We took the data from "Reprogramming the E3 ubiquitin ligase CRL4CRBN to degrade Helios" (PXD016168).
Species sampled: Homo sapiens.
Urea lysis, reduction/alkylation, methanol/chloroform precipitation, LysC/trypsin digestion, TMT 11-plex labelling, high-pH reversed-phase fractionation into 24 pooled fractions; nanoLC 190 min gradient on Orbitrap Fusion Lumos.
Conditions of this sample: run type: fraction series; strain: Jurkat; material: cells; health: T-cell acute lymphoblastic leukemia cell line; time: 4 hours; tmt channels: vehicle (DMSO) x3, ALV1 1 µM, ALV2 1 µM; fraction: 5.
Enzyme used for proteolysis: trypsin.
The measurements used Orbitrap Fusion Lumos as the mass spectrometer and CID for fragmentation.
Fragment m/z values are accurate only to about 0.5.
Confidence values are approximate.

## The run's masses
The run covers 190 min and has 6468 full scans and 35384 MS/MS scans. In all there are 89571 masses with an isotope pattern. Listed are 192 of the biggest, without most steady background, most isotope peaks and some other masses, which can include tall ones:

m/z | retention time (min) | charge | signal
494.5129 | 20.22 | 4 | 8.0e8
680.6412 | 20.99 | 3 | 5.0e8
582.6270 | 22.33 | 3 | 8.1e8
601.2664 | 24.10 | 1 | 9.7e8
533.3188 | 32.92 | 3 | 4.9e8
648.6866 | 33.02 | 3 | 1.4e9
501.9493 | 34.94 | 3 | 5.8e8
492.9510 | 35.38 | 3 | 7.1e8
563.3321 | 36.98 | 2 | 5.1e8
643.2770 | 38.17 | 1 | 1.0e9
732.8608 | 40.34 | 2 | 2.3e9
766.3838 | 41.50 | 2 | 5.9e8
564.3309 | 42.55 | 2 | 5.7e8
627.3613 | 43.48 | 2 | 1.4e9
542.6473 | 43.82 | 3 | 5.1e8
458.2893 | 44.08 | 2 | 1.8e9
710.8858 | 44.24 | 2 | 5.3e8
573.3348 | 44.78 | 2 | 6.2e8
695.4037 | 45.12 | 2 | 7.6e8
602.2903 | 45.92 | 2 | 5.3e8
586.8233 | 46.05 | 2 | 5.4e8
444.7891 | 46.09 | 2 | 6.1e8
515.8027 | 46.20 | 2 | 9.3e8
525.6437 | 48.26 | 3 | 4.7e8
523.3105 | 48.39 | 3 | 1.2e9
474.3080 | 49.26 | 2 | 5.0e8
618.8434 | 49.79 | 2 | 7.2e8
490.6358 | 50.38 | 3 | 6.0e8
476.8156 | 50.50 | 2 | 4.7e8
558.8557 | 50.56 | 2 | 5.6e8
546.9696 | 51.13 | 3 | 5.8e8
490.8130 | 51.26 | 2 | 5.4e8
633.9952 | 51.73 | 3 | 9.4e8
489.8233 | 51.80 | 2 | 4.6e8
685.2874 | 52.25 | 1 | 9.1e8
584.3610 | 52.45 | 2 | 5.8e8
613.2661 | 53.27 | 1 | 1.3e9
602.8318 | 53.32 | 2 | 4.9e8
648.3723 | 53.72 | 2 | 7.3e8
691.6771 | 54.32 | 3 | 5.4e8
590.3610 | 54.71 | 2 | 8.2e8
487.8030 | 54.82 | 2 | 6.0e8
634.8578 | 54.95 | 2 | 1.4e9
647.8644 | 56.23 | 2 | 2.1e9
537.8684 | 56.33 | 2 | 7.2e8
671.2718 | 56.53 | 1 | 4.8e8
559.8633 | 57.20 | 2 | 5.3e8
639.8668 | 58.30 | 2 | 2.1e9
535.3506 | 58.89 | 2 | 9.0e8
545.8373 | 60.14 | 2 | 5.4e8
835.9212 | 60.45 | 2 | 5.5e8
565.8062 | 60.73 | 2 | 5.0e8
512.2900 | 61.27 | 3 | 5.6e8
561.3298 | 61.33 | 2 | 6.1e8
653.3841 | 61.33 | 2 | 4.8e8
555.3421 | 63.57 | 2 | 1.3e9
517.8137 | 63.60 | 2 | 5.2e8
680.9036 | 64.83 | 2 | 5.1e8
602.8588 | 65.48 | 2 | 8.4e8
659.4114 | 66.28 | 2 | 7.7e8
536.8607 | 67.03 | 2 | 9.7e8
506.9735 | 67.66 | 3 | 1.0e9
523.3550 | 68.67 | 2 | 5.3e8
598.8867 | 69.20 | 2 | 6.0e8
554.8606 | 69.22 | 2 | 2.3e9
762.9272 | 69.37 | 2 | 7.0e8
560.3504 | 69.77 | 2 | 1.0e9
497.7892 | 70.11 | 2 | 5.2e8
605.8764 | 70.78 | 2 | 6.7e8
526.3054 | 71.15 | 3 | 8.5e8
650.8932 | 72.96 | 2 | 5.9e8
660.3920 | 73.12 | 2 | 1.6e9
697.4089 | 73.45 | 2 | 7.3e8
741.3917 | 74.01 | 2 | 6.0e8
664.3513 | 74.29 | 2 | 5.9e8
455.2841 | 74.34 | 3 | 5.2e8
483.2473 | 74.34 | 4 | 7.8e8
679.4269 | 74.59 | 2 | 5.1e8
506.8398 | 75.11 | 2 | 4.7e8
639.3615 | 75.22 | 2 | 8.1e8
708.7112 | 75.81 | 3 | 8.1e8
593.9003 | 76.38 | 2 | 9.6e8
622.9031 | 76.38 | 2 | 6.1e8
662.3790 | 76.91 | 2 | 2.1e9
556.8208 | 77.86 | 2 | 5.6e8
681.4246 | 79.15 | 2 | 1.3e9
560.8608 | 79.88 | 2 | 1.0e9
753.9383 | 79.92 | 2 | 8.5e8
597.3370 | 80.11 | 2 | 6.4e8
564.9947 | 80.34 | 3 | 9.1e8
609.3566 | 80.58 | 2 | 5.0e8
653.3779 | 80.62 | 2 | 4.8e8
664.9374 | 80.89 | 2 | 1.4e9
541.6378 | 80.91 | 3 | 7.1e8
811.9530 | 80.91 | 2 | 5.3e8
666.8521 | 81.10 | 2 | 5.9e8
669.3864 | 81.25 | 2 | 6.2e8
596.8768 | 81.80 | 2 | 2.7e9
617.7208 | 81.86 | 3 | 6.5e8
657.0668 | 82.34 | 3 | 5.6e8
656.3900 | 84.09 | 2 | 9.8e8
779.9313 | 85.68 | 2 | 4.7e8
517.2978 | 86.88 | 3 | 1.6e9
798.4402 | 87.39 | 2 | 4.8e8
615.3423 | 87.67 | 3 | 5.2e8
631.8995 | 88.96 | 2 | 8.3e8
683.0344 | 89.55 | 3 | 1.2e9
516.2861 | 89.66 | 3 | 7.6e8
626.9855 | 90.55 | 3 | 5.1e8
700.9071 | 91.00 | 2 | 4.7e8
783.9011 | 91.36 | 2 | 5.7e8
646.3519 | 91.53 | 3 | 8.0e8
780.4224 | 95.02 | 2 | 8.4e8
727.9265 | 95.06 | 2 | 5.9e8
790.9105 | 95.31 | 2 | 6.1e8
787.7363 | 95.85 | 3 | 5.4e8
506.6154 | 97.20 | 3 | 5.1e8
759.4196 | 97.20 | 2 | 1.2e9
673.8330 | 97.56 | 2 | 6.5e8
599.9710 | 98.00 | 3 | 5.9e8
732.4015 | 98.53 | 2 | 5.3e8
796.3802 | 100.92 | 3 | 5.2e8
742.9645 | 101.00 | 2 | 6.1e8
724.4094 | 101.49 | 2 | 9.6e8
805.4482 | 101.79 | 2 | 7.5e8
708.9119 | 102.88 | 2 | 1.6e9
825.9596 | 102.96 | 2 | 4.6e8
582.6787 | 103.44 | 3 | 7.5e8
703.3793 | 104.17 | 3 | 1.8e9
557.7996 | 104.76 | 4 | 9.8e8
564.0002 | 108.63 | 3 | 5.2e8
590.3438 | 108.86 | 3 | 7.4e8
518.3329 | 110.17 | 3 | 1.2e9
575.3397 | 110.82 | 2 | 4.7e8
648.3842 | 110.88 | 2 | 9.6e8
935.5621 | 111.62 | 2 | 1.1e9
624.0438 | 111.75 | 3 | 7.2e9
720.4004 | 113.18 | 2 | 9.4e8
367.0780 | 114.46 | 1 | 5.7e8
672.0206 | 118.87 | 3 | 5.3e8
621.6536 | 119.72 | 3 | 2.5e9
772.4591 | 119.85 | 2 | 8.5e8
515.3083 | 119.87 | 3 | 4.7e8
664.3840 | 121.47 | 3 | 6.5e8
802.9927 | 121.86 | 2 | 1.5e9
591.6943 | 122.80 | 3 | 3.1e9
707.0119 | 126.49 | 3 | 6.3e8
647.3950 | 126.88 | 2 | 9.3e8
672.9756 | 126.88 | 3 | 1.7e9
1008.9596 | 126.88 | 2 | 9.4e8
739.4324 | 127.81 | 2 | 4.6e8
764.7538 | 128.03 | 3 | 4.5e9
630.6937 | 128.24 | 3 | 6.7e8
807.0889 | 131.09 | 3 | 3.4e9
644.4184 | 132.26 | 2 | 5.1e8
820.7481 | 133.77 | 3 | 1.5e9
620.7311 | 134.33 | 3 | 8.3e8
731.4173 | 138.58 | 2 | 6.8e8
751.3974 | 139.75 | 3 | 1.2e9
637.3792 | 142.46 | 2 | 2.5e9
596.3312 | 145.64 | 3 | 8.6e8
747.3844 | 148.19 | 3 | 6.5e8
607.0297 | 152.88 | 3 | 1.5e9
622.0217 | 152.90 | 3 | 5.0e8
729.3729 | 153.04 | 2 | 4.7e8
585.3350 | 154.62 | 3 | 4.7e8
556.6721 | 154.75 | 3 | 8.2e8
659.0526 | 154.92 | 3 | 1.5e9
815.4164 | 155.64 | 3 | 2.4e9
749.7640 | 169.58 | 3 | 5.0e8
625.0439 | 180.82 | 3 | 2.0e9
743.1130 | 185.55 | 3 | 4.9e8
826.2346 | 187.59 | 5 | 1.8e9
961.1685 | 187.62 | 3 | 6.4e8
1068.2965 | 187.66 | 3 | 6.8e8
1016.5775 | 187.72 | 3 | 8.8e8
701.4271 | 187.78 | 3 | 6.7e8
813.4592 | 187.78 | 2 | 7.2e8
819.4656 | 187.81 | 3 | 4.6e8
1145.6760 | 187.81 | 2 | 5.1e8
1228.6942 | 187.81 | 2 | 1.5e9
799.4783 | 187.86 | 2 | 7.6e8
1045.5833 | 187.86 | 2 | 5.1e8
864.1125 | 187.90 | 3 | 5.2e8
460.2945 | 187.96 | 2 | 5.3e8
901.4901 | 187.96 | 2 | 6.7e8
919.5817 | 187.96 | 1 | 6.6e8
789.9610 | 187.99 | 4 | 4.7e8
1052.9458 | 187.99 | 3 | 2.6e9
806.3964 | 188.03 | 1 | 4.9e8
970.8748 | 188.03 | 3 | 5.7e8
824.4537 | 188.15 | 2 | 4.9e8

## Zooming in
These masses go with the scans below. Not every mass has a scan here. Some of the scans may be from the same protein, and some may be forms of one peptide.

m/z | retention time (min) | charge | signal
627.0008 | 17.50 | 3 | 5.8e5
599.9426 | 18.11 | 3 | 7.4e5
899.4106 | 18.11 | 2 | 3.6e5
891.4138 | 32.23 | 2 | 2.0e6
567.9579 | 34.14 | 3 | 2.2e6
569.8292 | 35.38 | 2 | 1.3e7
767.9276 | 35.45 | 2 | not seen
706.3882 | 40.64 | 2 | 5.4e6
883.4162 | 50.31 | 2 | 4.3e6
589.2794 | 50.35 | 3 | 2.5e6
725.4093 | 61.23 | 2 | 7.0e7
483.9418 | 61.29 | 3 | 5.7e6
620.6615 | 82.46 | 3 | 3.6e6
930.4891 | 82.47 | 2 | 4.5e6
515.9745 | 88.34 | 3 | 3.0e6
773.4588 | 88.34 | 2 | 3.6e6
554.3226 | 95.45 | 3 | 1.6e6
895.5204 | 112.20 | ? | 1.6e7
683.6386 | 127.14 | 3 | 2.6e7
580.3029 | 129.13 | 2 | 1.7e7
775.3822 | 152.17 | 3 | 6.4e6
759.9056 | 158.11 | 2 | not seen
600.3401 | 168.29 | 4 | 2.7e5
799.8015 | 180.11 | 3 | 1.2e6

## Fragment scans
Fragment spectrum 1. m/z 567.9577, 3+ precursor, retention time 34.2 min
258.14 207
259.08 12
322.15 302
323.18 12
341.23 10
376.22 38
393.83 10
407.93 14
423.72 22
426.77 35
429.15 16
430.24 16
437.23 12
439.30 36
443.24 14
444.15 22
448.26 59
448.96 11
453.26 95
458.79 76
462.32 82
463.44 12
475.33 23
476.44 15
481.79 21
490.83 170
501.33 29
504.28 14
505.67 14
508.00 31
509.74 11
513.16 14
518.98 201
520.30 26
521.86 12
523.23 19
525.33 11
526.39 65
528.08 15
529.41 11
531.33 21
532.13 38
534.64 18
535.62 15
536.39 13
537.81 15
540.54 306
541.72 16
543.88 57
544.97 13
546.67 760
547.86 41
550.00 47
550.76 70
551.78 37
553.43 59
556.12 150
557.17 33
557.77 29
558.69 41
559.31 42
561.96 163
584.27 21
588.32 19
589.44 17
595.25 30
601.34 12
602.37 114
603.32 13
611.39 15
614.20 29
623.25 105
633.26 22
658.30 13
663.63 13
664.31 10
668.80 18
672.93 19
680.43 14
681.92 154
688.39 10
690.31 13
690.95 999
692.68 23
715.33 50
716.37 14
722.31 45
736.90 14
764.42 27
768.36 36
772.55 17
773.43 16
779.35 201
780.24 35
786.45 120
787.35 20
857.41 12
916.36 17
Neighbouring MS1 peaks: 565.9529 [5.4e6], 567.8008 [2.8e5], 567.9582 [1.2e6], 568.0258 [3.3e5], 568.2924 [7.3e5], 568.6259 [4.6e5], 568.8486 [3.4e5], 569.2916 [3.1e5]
Leading candidate: (tmt)-TVATPSHGVWDM(ox)R - very strong
Protein: Protein argonaute-3 (AGO3, Q9H9G7)
What each peak is:
  322.15 y2
  623.25 y4
  722.31 y5
  779.35 y6
  458.79 y7++
  550.76 y9++
  501.33 b3
  602.37 b4
  786.45 b6
  462.32 b7++
  490.83 b8++
  540.54 b9++
  690.95 b11++
  764.42 b12++
  453.26 b7-H2O++
  681.92 b11-H2O++
  561.96 p-H2O+++
  603.32 b4 M+1
  780.24 y6 M+1
  787.35 b6 M+1

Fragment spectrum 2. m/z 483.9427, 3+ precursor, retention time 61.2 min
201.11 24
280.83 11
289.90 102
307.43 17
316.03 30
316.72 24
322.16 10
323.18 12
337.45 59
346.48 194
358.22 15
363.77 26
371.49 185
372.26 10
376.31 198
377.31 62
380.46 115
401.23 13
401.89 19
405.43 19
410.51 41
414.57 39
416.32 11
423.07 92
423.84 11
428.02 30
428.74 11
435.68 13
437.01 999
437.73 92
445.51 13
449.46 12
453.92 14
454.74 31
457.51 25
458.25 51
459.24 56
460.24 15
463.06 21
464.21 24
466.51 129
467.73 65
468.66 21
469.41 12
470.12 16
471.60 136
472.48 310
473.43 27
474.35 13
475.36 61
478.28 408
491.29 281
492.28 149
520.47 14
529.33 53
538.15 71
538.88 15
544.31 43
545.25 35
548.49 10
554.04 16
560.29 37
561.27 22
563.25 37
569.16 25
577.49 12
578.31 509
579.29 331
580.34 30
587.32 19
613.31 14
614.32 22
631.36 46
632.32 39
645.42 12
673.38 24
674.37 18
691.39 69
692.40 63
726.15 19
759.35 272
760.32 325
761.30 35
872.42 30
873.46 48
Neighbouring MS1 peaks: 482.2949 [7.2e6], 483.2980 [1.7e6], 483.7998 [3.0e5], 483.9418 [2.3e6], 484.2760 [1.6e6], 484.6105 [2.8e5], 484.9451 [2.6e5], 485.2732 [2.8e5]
Leading candidate: (tmt)-QWSQLSDK(tmt) - very strong
Protein: Nucleolar transcription factor 1 (UBTF, P17480)
What each peak is:
  376.31 y1
  491.29 y2
  578.31 y3
  289.90 y3++
  691.39 y4
  346.48 y4++
  544.31 b2
  631.36 b3
  759.35 b4
  380.46 b4++
  872.42 b5
  437.01 b5++
  560.29 y3-H2O
  673.38 y4-H2O
  614.32 b3-NH3
  478.28 p-H2O+++
  377.31 y1 M+1

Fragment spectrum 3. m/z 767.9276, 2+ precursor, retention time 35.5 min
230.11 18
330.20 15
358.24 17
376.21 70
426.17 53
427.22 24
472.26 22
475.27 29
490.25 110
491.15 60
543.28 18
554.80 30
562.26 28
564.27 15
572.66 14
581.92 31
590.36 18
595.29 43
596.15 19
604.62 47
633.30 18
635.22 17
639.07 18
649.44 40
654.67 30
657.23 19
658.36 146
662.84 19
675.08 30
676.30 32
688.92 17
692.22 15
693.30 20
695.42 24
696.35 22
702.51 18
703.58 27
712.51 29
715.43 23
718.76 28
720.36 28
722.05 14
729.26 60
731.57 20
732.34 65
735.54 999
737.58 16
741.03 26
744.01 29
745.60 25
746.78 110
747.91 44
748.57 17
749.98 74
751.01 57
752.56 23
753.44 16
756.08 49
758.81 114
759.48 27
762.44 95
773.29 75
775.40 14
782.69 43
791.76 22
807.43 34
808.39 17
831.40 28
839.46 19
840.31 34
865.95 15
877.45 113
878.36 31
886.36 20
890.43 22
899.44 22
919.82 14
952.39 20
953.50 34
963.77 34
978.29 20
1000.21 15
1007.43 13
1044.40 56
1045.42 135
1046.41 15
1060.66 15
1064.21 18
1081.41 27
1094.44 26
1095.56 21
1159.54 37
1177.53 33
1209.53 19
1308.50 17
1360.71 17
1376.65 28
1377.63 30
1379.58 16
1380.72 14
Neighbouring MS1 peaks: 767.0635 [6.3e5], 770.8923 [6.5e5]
Leading candidate: (tmt)-QGQDN(deam)LSSVK(tmt) - very strong
Protein: Endoplasmic reticulum resident protein 29 (ERP29, P30040)
What each peak is:
  376.21 y1
  475.27 y2
  562.26 y3
  649.44 y4
  762.44 y5
  877.45 y6
  1177.53 y9
  658.36 b4
  773.29 b5
  886.36 b6
  758.81 p-H2O++
  878.36 y6 M+1

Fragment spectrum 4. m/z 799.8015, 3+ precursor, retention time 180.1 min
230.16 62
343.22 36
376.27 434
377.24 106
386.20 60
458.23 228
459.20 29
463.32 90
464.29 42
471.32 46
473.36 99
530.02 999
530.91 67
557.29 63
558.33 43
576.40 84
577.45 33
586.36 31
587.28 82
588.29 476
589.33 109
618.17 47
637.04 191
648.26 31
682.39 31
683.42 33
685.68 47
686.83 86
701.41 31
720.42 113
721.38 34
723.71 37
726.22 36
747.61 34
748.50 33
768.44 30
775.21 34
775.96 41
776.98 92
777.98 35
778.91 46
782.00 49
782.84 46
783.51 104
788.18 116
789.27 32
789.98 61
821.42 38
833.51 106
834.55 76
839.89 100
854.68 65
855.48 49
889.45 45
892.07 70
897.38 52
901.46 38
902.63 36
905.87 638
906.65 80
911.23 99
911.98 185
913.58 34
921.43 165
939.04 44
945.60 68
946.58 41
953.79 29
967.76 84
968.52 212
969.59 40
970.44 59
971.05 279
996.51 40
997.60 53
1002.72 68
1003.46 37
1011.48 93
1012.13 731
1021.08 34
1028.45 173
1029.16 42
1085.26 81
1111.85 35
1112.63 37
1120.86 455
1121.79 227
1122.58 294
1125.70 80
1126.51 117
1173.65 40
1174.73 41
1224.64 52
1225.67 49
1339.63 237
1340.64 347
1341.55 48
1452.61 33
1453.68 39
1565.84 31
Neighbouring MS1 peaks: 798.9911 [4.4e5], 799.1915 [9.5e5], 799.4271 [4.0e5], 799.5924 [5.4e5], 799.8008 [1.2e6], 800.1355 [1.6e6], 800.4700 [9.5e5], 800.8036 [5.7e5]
Leading candidate: (tmt)-IDVYLYEVDIK(tmt)PDK(tmt) - very strong
Protein: Protein argonaute-3 (AGO3, Q9H9G7)
What each peak is:
  376.27 y1
  588.29 y3
  945.60 y4
  530.02 y5++
  1173.65 y6
  587.28 y6++
  637.04 y7++
  701.41 y8++
  839.89 y10++
  921.43 y11++
  971.05 y12++
  1028.45 y13++
  343.22 b1
  458.23 b2
  557.29 b3
  720.42 b4
  833.51 b5
  996.51 b6
  1125.70 b7
  1224.64 b8
  1339.63 b9
  905.87 b11++
  1011.48 b13++
  911.98 y11-H2O++
  968.52 a6
  473.36 y4++ or y2-H2O
  377.24 y1 M+1
  459.20 b2 M+1
  589.33 y3 M+1
  721.38 b4 M+1
  946.58 y4 M+1
  1225.67 b8 M+1

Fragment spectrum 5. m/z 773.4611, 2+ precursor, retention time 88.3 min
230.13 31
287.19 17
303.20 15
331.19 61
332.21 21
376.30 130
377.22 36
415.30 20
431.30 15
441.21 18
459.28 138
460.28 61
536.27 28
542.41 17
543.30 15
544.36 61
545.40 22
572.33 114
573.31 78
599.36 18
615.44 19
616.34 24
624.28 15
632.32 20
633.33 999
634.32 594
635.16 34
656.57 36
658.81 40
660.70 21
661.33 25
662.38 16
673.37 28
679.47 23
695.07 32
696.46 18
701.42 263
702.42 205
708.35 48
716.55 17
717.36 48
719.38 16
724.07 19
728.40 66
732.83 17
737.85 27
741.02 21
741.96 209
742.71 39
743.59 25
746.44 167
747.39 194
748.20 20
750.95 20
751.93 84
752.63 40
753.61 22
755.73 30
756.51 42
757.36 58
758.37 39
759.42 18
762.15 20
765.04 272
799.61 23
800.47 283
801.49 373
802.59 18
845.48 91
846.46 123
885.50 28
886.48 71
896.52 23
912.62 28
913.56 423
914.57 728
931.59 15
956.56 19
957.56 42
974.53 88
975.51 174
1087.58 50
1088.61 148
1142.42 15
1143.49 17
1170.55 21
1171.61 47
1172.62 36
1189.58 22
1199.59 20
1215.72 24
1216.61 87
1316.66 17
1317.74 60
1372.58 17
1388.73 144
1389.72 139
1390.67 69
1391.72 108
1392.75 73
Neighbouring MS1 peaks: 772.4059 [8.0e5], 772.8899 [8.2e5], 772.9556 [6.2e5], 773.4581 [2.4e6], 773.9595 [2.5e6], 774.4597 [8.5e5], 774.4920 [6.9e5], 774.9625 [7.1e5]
Leading candidate: (tmt)-TQIEVIPC(cam)K(tmt) - very strong
Protein: Isoform 2 of Nuclear receptor ROR-gamma (RORC, P51449-2)
What each peak is:
  376.30 y1
  536.27 y2
  633.33 y3
  746.44 y4
  845.48 y5
  974.53 y6
  1087.58 y7
  1215.72 y8
  331.19 b1
  459.28 b2
  572.33 b3
  701.42 b4
  800.47 b5
  913.56 b6
  1170.55 b8
  616.34 y3-NH3
  728.40 y4-H2O
  957.56 y6-NH3
  896.52 b6-NH3
  431.30 a2
  673.37 a4
  377.22 y1 M+1

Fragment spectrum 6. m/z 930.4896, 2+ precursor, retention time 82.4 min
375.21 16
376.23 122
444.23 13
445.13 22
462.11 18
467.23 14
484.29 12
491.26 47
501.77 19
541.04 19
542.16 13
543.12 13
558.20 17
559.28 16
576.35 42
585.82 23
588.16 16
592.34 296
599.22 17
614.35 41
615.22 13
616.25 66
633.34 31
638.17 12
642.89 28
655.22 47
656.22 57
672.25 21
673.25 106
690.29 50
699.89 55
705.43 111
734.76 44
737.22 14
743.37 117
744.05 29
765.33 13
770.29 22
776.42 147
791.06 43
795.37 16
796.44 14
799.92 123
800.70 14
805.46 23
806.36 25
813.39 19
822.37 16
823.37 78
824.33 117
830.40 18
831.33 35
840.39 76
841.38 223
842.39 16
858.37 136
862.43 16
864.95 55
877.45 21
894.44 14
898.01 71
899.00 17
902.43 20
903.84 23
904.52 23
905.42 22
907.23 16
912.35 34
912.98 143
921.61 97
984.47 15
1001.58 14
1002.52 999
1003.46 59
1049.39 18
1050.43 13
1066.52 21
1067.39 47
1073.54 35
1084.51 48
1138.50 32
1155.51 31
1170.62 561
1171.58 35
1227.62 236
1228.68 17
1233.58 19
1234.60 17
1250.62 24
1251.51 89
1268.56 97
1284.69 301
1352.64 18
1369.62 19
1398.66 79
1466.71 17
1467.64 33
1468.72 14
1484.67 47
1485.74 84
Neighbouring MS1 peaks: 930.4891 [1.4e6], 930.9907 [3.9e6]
Leading candidate: FNISNGGPAPEAITDK(tmt) - very strong
Protein: Phosphoglucomutase-1 (PGM1, P36871)
What each peak is:
  376.23 y1
  491.26 y2
  592.34 y3
  705.43 y4
  776.42 y5
  1002.52 y7
  1073.54 y8
  1170.62 y9
  585.82 y9++
  1227.62 y10
  614.35 y10++
  1284.69 y11
  642.89 y11++
  1398.66 y12
  699.89 y12++
  1485.74 y13
  743.37 y13++
  799.92 y14++
  576.35 b5
  633.34 b6
  690.29 b7
  858.37 b9
  1084.51 b11
  1155.51 b12
  1268.56 b13
  1484.67 b15
  445.13 b4-NH3
  616.25 b6-NH3
  672.25 b7-H2O
  673.25 b7-NH3
  770.29 b8-NH3
  840.39 b9-H2O
  841.38 b9-NH3
  1066.52 b11-H2O
  1067.39 b11-NH3
  1138.50 b12-NH3
  1250.62 b13-H2O
  1251.51 b13-NH3
  921.61 p-H2O++
  842.39 b9-NH3 M+1
  1003.46 y7 M+1
  1171.58 y9 M+1
  1228.68 y10 M+1

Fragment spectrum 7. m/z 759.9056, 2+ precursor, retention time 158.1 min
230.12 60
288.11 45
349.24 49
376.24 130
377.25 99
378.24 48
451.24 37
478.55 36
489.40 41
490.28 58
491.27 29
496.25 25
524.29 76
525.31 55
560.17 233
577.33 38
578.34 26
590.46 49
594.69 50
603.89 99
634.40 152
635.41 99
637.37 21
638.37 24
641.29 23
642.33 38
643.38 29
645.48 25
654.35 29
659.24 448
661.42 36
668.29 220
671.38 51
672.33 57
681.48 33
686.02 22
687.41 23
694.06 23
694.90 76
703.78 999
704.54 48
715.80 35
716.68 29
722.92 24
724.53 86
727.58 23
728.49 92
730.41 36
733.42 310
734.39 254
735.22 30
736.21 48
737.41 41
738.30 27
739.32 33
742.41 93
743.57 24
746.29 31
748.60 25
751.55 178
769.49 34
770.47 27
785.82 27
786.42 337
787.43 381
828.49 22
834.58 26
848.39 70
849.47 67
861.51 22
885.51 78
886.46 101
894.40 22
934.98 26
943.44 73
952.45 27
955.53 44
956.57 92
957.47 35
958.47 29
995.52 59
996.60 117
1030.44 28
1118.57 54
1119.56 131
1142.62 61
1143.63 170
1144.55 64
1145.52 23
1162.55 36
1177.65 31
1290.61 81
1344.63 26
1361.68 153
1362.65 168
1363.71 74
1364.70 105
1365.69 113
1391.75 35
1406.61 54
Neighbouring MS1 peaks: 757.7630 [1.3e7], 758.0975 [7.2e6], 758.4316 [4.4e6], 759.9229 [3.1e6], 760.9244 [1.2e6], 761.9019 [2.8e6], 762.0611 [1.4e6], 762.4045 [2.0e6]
Leading candidate: none found

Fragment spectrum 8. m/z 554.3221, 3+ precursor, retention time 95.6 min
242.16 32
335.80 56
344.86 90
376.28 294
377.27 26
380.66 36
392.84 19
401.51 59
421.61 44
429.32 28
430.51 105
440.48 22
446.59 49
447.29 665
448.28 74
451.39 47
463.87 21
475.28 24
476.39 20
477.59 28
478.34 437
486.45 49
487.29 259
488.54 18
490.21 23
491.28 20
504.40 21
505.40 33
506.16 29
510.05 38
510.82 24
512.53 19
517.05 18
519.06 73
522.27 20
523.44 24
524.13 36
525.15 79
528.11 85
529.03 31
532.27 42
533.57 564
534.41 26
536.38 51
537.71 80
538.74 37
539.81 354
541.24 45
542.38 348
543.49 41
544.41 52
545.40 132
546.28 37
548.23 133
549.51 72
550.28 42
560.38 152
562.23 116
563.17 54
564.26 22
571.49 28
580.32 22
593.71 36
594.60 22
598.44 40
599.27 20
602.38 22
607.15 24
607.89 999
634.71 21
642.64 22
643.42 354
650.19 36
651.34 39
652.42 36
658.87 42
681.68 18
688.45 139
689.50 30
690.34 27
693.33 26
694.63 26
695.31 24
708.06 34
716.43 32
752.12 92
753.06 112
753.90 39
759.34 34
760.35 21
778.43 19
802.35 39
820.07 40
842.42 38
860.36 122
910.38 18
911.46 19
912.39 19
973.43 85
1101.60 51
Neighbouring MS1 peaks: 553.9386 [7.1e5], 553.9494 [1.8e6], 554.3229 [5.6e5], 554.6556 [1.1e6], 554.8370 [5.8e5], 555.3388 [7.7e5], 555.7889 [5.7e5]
Leading candidate: (tmt)-DEVDATLQIAK(tmt) - very strong
Protein: Sister chromatid cohesion protein DCC1 (DSCC1, Q9BVC3)
What each peak is:
  376.28 y1
  447.29 y2
  560.38 y3
  688.45 y4
  658.87 y10++
  759.34 b5
  860.36 b6
  430.51 b6++
  973.43 b7
  1101.60 b8
  607.89 b9++
  643.42 b10++
  429.32 y2-H2O
  344.86 y4++ or b4++
  478.34 b7-H2O++ or y7-H2O++
  487.29 y7++ or b7++
  542.38 y3-H2O or b8-H2O++
  548.23 p-H2O+++
  377.27 y1 M+1
  448.28 y2 M+1
  689.50 y4 M+1
  760.35 b5 M+1

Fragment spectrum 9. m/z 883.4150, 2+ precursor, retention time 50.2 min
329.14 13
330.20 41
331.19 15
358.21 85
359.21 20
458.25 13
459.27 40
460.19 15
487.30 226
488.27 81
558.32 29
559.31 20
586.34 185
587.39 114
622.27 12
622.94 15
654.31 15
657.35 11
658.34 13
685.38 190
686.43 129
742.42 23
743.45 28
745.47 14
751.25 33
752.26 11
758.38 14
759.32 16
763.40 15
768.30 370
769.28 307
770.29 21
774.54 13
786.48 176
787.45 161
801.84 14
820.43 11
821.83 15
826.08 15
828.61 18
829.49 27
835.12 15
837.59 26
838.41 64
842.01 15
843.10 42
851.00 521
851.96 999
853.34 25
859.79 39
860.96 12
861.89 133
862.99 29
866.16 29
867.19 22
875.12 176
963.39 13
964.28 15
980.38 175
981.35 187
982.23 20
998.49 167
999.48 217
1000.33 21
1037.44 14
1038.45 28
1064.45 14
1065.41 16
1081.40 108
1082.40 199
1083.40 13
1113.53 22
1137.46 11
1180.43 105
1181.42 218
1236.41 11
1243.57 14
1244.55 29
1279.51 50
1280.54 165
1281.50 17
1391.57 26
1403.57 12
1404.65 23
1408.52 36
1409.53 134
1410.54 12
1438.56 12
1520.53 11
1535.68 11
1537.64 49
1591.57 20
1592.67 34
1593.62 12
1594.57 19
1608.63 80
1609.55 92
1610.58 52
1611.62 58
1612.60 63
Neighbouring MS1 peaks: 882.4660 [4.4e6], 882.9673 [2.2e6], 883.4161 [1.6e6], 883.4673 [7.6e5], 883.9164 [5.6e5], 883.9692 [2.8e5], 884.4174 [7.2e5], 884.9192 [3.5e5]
Leading candidate: (tmt)-QEVVTPDNMC(cam)MGR - very strong
Protein: Protein C-ets-1 (ETS1, P14921)
What each peak is:
  768.30 y6
  980.38 y8
  1081.40 y9
  1180.43 y10
  1279.51 y11
  1408.52 y12
  358.21 b1
  487.30 b2
  586.34 b3
  685.38 b4
  786.48 b5
  998.49 b7
  751.25 y6-NH3
  1391.57 y12-NH3
  330.20 a1
  459.27 a2
  558.32 a3
  359.21 b1 M+1
  488.27 b2 M+1
  752.26 y6-NH3 M+1

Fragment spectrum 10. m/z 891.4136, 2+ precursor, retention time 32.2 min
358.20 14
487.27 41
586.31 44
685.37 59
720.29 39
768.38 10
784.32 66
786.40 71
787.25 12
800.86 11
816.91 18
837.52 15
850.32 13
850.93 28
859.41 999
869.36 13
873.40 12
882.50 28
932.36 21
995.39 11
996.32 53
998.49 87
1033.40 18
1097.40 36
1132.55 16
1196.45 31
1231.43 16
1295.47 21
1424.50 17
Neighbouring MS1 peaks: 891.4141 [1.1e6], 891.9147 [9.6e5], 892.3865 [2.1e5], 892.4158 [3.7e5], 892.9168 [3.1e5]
Compared with scan 9, the neutral mass is about 16.00 Da heavier. Shared peaks include scan 9's b1, b2, b3, b4, b5 and b7. Moved by the same mass: that scan's y6 to 784.32, y8 to 996.32, y9 to 1097.40, y10 to 1196.45, y11 to 1295.47.
Leading candidate: (tmt)-QEVVTPDNMC(cam)M(ox)GR - weak or (tmt)-QEVVTPDNM(ox)C(cam)MGR - weak
Protein: Protein C-ets-1 (ETS1, P14921)
What each peak is for the leading candidate:
  784.32 y6
  996.32 y8
  1097.40 y9
  1196.45 y10
  1295.47 y11
  358.20 b1
  487.27 b2
  586.31 b3
  685.37 b4
  786.40 b5
  998.49 b7
  768.38 b5-H2O
  882.50 p-H2O++
  787.25 b5 M+1

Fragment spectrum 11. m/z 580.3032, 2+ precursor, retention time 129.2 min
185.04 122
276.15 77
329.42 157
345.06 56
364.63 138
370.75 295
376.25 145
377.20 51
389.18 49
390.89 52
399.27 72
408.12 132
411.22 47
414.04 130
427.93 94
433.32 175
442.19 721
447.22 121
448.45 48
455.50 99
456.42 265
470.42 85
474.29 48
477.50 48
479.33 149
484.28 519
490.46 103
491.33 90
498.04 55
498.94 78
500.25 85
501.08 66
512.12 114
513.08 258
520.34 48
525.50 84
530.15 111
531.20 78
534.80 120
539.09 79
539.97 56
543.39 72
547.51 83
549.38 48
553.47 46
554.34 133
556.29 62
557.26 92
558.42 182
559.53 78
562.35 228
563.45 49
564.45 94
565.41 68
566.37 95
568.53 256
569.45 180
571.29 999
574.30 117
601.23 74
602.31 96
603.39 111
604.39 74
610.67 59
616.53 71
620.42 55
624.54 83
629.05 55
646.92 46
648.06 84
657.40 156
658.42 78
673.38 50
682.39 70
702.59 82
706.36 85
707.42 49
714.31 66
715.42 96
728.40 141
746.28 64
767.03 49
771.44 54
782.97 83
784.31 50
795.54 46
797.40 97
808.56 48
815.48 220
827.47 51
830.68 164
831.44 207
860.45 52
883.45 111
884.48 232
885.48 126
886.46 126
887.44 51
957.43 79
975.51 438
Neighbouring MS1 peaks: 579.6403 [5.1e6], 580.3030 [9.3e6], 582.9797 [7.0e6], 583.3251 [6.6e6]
Leading candidate: unassigned

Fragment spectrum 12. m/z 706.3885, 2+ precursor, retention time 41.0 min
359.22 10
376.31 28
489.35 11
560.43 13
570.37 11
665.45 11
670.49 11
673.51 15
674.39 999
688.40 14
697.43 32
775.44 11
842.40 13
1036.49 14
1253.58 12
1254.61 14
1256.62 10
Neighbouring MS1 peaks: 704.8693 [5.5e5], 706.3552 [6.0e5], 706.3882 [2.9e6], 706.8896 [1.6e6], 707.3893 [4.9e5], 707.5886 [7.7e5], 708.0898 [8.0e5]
Leading candidate: (tmt)-EMM(ox)SQALK(tmt) - weak or (tmt)-EM(ox)MSQALK(tmt) - weak
Protein: Protein C-ets-1 (ETS1, P14921)
What each peak is for the leading candidate:
  376.31 y1
  489.35 y2
  560.43 y3
  697.43 p-H2O++

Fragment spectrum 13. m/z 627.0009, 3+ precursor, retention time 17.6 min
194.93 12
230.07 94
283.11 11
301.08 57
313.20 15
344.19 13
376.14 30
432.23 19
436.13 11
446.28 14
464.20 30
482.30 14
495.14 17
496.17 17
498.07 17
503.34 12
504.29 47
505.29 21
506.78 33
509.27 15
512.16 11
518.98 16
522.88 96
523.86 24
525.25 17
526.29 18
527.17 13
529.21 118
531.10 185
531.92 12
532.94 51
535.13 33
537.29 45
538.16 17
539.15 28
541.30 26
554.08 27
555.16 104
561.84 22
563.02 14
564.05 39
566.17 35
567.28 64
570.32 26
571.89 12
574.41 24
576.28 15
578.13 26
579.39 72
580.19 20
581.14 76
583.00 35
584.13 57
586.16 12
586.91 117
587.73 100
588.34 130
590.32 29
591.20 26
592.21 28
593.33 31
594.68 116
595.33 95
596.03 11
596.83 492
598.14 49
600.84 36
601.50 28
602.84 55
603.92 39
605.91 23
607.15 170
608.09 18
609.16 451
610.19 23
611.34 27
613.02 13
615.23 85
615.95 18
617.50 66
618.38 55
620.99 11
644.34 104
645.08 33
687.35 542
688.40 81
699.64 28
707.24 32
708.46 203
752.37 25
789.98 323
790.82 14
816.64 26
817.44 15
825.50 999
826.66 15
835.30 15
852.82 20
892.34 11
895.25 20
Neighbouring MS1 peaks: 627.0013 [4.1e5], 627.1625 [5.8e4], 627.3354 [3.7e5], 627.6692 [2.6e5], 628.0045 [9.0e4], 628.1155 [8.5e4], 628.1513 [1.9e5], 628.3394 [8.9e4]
Leading candidate: TQAYQDQK(tmt)PGTSGLR - very strong
Protein: Phosphoglucomutase-1 (PGM1, P36871)
What each peak is:
  590.32 y6
  687.35 y7
  522.88 y8++
  586.91 y9++
  644.34 y10++
  708.46 y11++
  789.98 y12++
  825.50 y13++
  230.07 b2
  301.08 b3
  464.20 b4
  592.21 b5
  707.24 b6
  596.83 b8++
  688.40 y7 M+1

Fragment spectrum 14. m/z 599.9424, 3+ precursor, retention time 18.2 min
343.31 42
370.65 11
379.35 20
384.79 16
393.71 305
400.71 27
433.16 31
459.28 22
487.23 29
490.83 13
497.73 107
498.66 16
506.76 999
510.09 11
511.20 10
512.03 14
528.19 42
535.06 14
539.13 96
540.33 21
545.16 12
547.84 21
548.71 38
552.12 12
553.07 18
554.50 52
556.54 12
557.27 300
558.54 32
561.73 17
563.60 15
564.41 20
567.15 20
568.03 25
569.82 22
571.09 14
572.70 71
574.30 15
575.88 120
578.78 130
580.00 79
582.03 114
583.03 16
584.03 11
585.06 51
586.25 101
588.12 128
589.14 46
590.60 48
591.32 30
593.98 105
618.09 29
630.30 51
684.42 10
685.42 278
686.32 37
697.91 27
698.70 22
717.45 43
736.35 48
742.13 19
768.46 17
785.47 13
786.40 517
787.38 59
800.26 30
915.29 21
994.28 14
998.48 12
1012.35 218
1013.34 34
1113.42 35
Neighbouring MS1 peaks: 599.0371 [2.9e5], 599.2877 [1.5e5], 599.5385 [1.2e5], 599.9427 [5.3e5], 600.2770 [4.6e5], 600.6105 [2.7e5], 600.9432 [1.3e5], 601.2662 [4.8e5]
Relative to scan 9, this peptide measures about 31.99 Da heavier. Recurring here: that scan's b2, b3, b4, b5 and b7. Shifted by that mass: that scan's y6 to 800.26, y8 to 1012.35, y9 to 1113.42.
Leading candidate: (tmt)-QEVVTPDNM(ox)C(cam)M(ox)GR - very strong
Protein: Protein C-ets-1 (ETS1, P14921)
What each peak is:
  539.13 y4
  800.26 y6
  400.71 y6++
  915.29 y7
  1012.35 y8
  506.76 y8++
  1113.42 y9
  487.23 b2
  586.25 b3
  685.42 b4
  786.40 b5
  393.71 b5++
  998.48 b7
  630.30 b9++
  497.73 y8-H2O++
  433.16 b6-H2O++
  459.28 a2
  557.27 y9++ or b8++
  593.98 p-H2O+++
  787.38 b5 M+1
  1013.34 y8 M+1

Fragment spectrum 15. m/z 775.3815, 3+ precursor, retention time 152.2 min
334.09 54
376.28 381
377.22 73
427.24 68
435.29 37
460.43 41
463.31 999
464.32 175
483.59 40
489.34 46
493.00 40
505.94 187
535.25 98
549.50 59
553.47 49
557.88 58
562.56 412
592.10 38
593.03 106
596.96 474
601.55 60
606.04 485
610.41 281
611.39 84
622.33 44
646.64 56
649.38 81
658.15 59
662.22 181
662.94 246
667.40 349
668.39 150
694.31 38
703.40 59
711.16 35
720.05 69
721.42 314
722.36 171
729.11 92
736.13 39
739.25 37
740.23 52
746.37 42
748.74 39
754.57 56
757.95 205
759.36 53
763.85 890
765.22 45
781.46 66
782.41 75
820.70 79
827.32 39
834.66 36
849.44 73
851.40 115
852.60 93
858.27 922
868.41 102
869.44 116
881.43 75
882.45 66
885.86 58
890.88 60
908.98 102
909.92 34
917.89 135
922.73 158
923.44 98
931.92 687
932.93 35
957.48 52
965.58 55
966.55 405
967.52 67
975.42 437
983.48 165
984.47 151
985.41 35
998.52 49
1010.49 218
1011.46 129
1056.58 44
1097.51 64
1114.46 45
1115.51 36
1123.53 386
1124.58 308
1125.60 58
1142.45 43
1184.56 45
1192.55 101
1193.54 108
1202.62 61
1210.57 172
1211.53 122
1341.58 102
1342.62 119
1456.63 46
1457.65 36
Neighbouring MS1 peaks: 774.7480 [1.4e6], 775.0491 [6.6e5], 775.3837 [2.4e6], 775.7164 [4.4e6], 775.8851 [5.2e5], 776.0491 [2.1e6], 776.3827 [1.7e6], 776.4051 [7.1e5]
Leading candidate: (tmt)-ASFSVC(cam)ELSMDSNGFSK(tmt) - very strong
Protein: Protein FAM193B (FAM193B, Q96PV7)
What each peak is:
  376.28 y1
  463.31 y2
  610.41 y3
  667.40 y4
  781.46 y5
  868.41 y6
  983.48 y7
  1114.46 y8
  557.88 y8++
  535.25 b3
  622.33 b4
  721.42 b5
  881.43 b6
  1010.49 b7
  505.94 b7++
  1123.53 b8
  562.56 b8++
  1210.57 b9
  606.04 b9++
  1341.58 b10
  1456.63 b11
  729.11 b11++
  858.27 b14++
  931.92 b15++
  975.42 b16++
  851.40 y6-NH3
  965.58 y7-H2O
  1097.51 y8-NH3
  1184.56 y9-NH3
  703.40 b5-H2O
  1192.55 b9-H2O
  596.96 b9-H2O++
  377.22 y1 M+1
  464.32 y2 M+1
  611.39 y3 M+1
  668.39 y4 M+1
  1011.46 b7 M+1
  1115.51 y8 M+1
  1124.58 b8 M+1
  1211.53 b9 M+1
  1457.65 b11 M+1

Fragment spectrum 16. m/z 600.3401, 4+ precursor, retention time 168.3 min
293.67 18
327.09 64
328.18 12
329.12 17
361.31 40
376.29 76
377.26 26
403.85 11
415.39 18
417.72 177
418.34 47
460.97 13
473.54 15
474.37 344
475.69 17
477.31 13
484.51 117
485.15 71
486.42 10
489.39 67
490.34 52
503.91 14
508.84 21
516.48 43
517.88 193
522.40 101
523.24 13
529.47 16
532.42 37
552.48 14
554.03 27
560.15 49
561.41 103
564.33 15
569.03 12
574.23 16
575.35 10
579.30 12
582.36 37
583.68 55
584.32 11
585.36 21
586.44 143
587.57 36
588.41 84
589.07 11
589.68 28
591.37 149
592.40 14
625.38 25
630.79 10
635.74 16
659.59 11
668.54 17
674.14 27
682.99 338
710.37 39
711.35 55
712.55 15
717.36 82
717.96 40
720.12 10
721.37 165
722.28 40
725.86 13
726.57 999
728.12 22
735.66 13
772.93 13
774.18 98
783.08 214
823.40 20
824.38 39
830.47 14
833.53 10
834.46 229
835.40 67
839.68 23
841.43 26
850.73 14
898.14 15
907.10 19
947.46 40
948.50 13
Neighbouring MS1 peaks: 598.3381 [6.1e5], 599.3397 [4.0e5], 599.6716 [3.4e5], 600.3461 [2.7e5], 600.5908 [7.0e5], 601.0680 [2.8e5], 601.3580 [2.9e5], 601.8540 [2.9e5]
Leading candidate: (tmt)-FSQELLSN(deam)GELNHLPLK(tmt) - very strong
Protein: Nucleolar transcription factor 1 (UBTF, P17480)
What each peak is:
  376.29 y1
  489.39 y2
  586.44 y3
  532.42 y7++
  625.38 y9++
  682.99 y10++
  726.57 y11++
  783.08 y12++
  522.40 y12+++
  839.68 y13++
  721.37 b4
  834.46 b5
  947.46 b6
  474.37 b6++
  517.88 b7++
  717.36 y11-H2O++
  774.18 y12-H2O++
  417.72 b5++ or y9+++
  587.57 y3 M+1
  722.28 b4 M+1
  835.40 b5 M+1
  948.50 b6 M+1

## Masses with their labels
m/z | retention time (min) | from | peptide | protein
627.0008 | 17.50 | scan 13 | TQAYQDQK(tmt)PGTSGLR | PGM1
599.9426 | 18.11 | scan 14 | (tmt)-QEVVTPDNM(ox)C(cam)M(ox)GR | ETS1
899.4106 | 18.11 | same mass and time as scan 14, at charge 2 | (tmt)-QEVVTPDNM(ox)C(cam)M(ox)GR | ETS1
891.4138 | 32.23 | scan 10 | (tmt)-QEVVTPDNMC(cam)M(ox)GR (site uncertain) | ETS1
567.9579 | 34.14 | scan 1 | (tmt)-TVATPSHGVWDM(ox)R | AGO3
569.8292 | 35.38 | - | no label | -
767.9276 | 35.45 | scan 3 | (tmt)-QGQDN(deam)LSSVK(tmt) | ERP29
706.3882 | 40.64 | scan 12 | (tmt)-EMM(ox)SQALK(tmt) (site uncertain) | ETS1
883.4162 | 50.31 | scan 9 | (tmt)-QEVVTPDNMC(cam)MGR | ETS1
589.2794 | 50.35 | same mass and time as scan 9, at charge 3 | (tmt)-QEVVTPDNMC(cam)MGR | ETS1
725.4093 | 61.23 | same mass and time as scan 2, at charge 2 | (tmt)-QWSQLSDK(tmt) | UBTF
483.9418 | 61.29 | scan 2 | (tmt)-QWSQLSDK(tmt) | UBTF
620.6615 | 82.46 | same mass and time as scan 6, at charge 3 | FNISNGGPAPEAITDK(tmt) | PGM1
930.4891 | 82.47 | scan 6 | FNISNGGPAPEAITDK(tmt) | PGM1
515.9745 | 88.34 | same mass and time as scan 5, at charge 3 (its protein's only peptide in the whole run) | (tmt)-TQIEVIPC(cam)K(tmt) | RORC (rests on one peptide)
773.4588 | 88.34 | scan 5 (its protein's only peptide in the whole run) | (tmt)-TQIEVIPC(cam)K(tmt) | RORC (rests on one peptide)
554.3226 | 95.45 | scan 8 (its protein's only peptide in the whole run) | (tmt)-DEVDATLQIAK(tmt) | DSCC1 (rests on one peptide)
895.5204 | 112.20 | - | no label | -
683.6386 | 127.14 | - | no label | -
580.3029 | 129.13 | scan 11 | no label | -
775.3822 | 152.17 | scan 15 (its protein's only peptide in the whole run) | (tmt)-ASFSVC(cam)ELSMDSNGFSK(tmt) | FAM193B (rests on one peptide)
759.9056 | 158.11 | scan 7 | no label | -
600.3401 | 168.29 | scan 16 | (tmt)-FSQELLSN(deam)GELNHLPLK(tmt) | UBTF
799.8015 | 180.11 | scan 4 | (tmt)-IDVYLYEVDIK(tmt)PDK(tmt) | AGO3

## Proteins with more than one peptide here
- Scans 1 and 4: 2 peptides of Protein argonaute-3 (AGO3, Q9H9G7). These scans cover residues 44-57 and 427-439 of its 860 residues.
- Scans 2 and 16: 2 peptides of Nucleolar transcription factor 1 (UBTF, P17480). These scans cover residues 233-240 and 578-594 of its 764 residues.
- Scans 6 and 13: 2 peptides of Phosphoglucomutase-1 (PGM1, P36871). These scans cover residues 9-23 and 131-146 of its 562 residues.
- Scans 9, 10, 12 and 14: 2 peptides of Protein C-ets-1 (ETS1, P14921). These scans cover residues 43-50 and 228-240 of its 441 residues.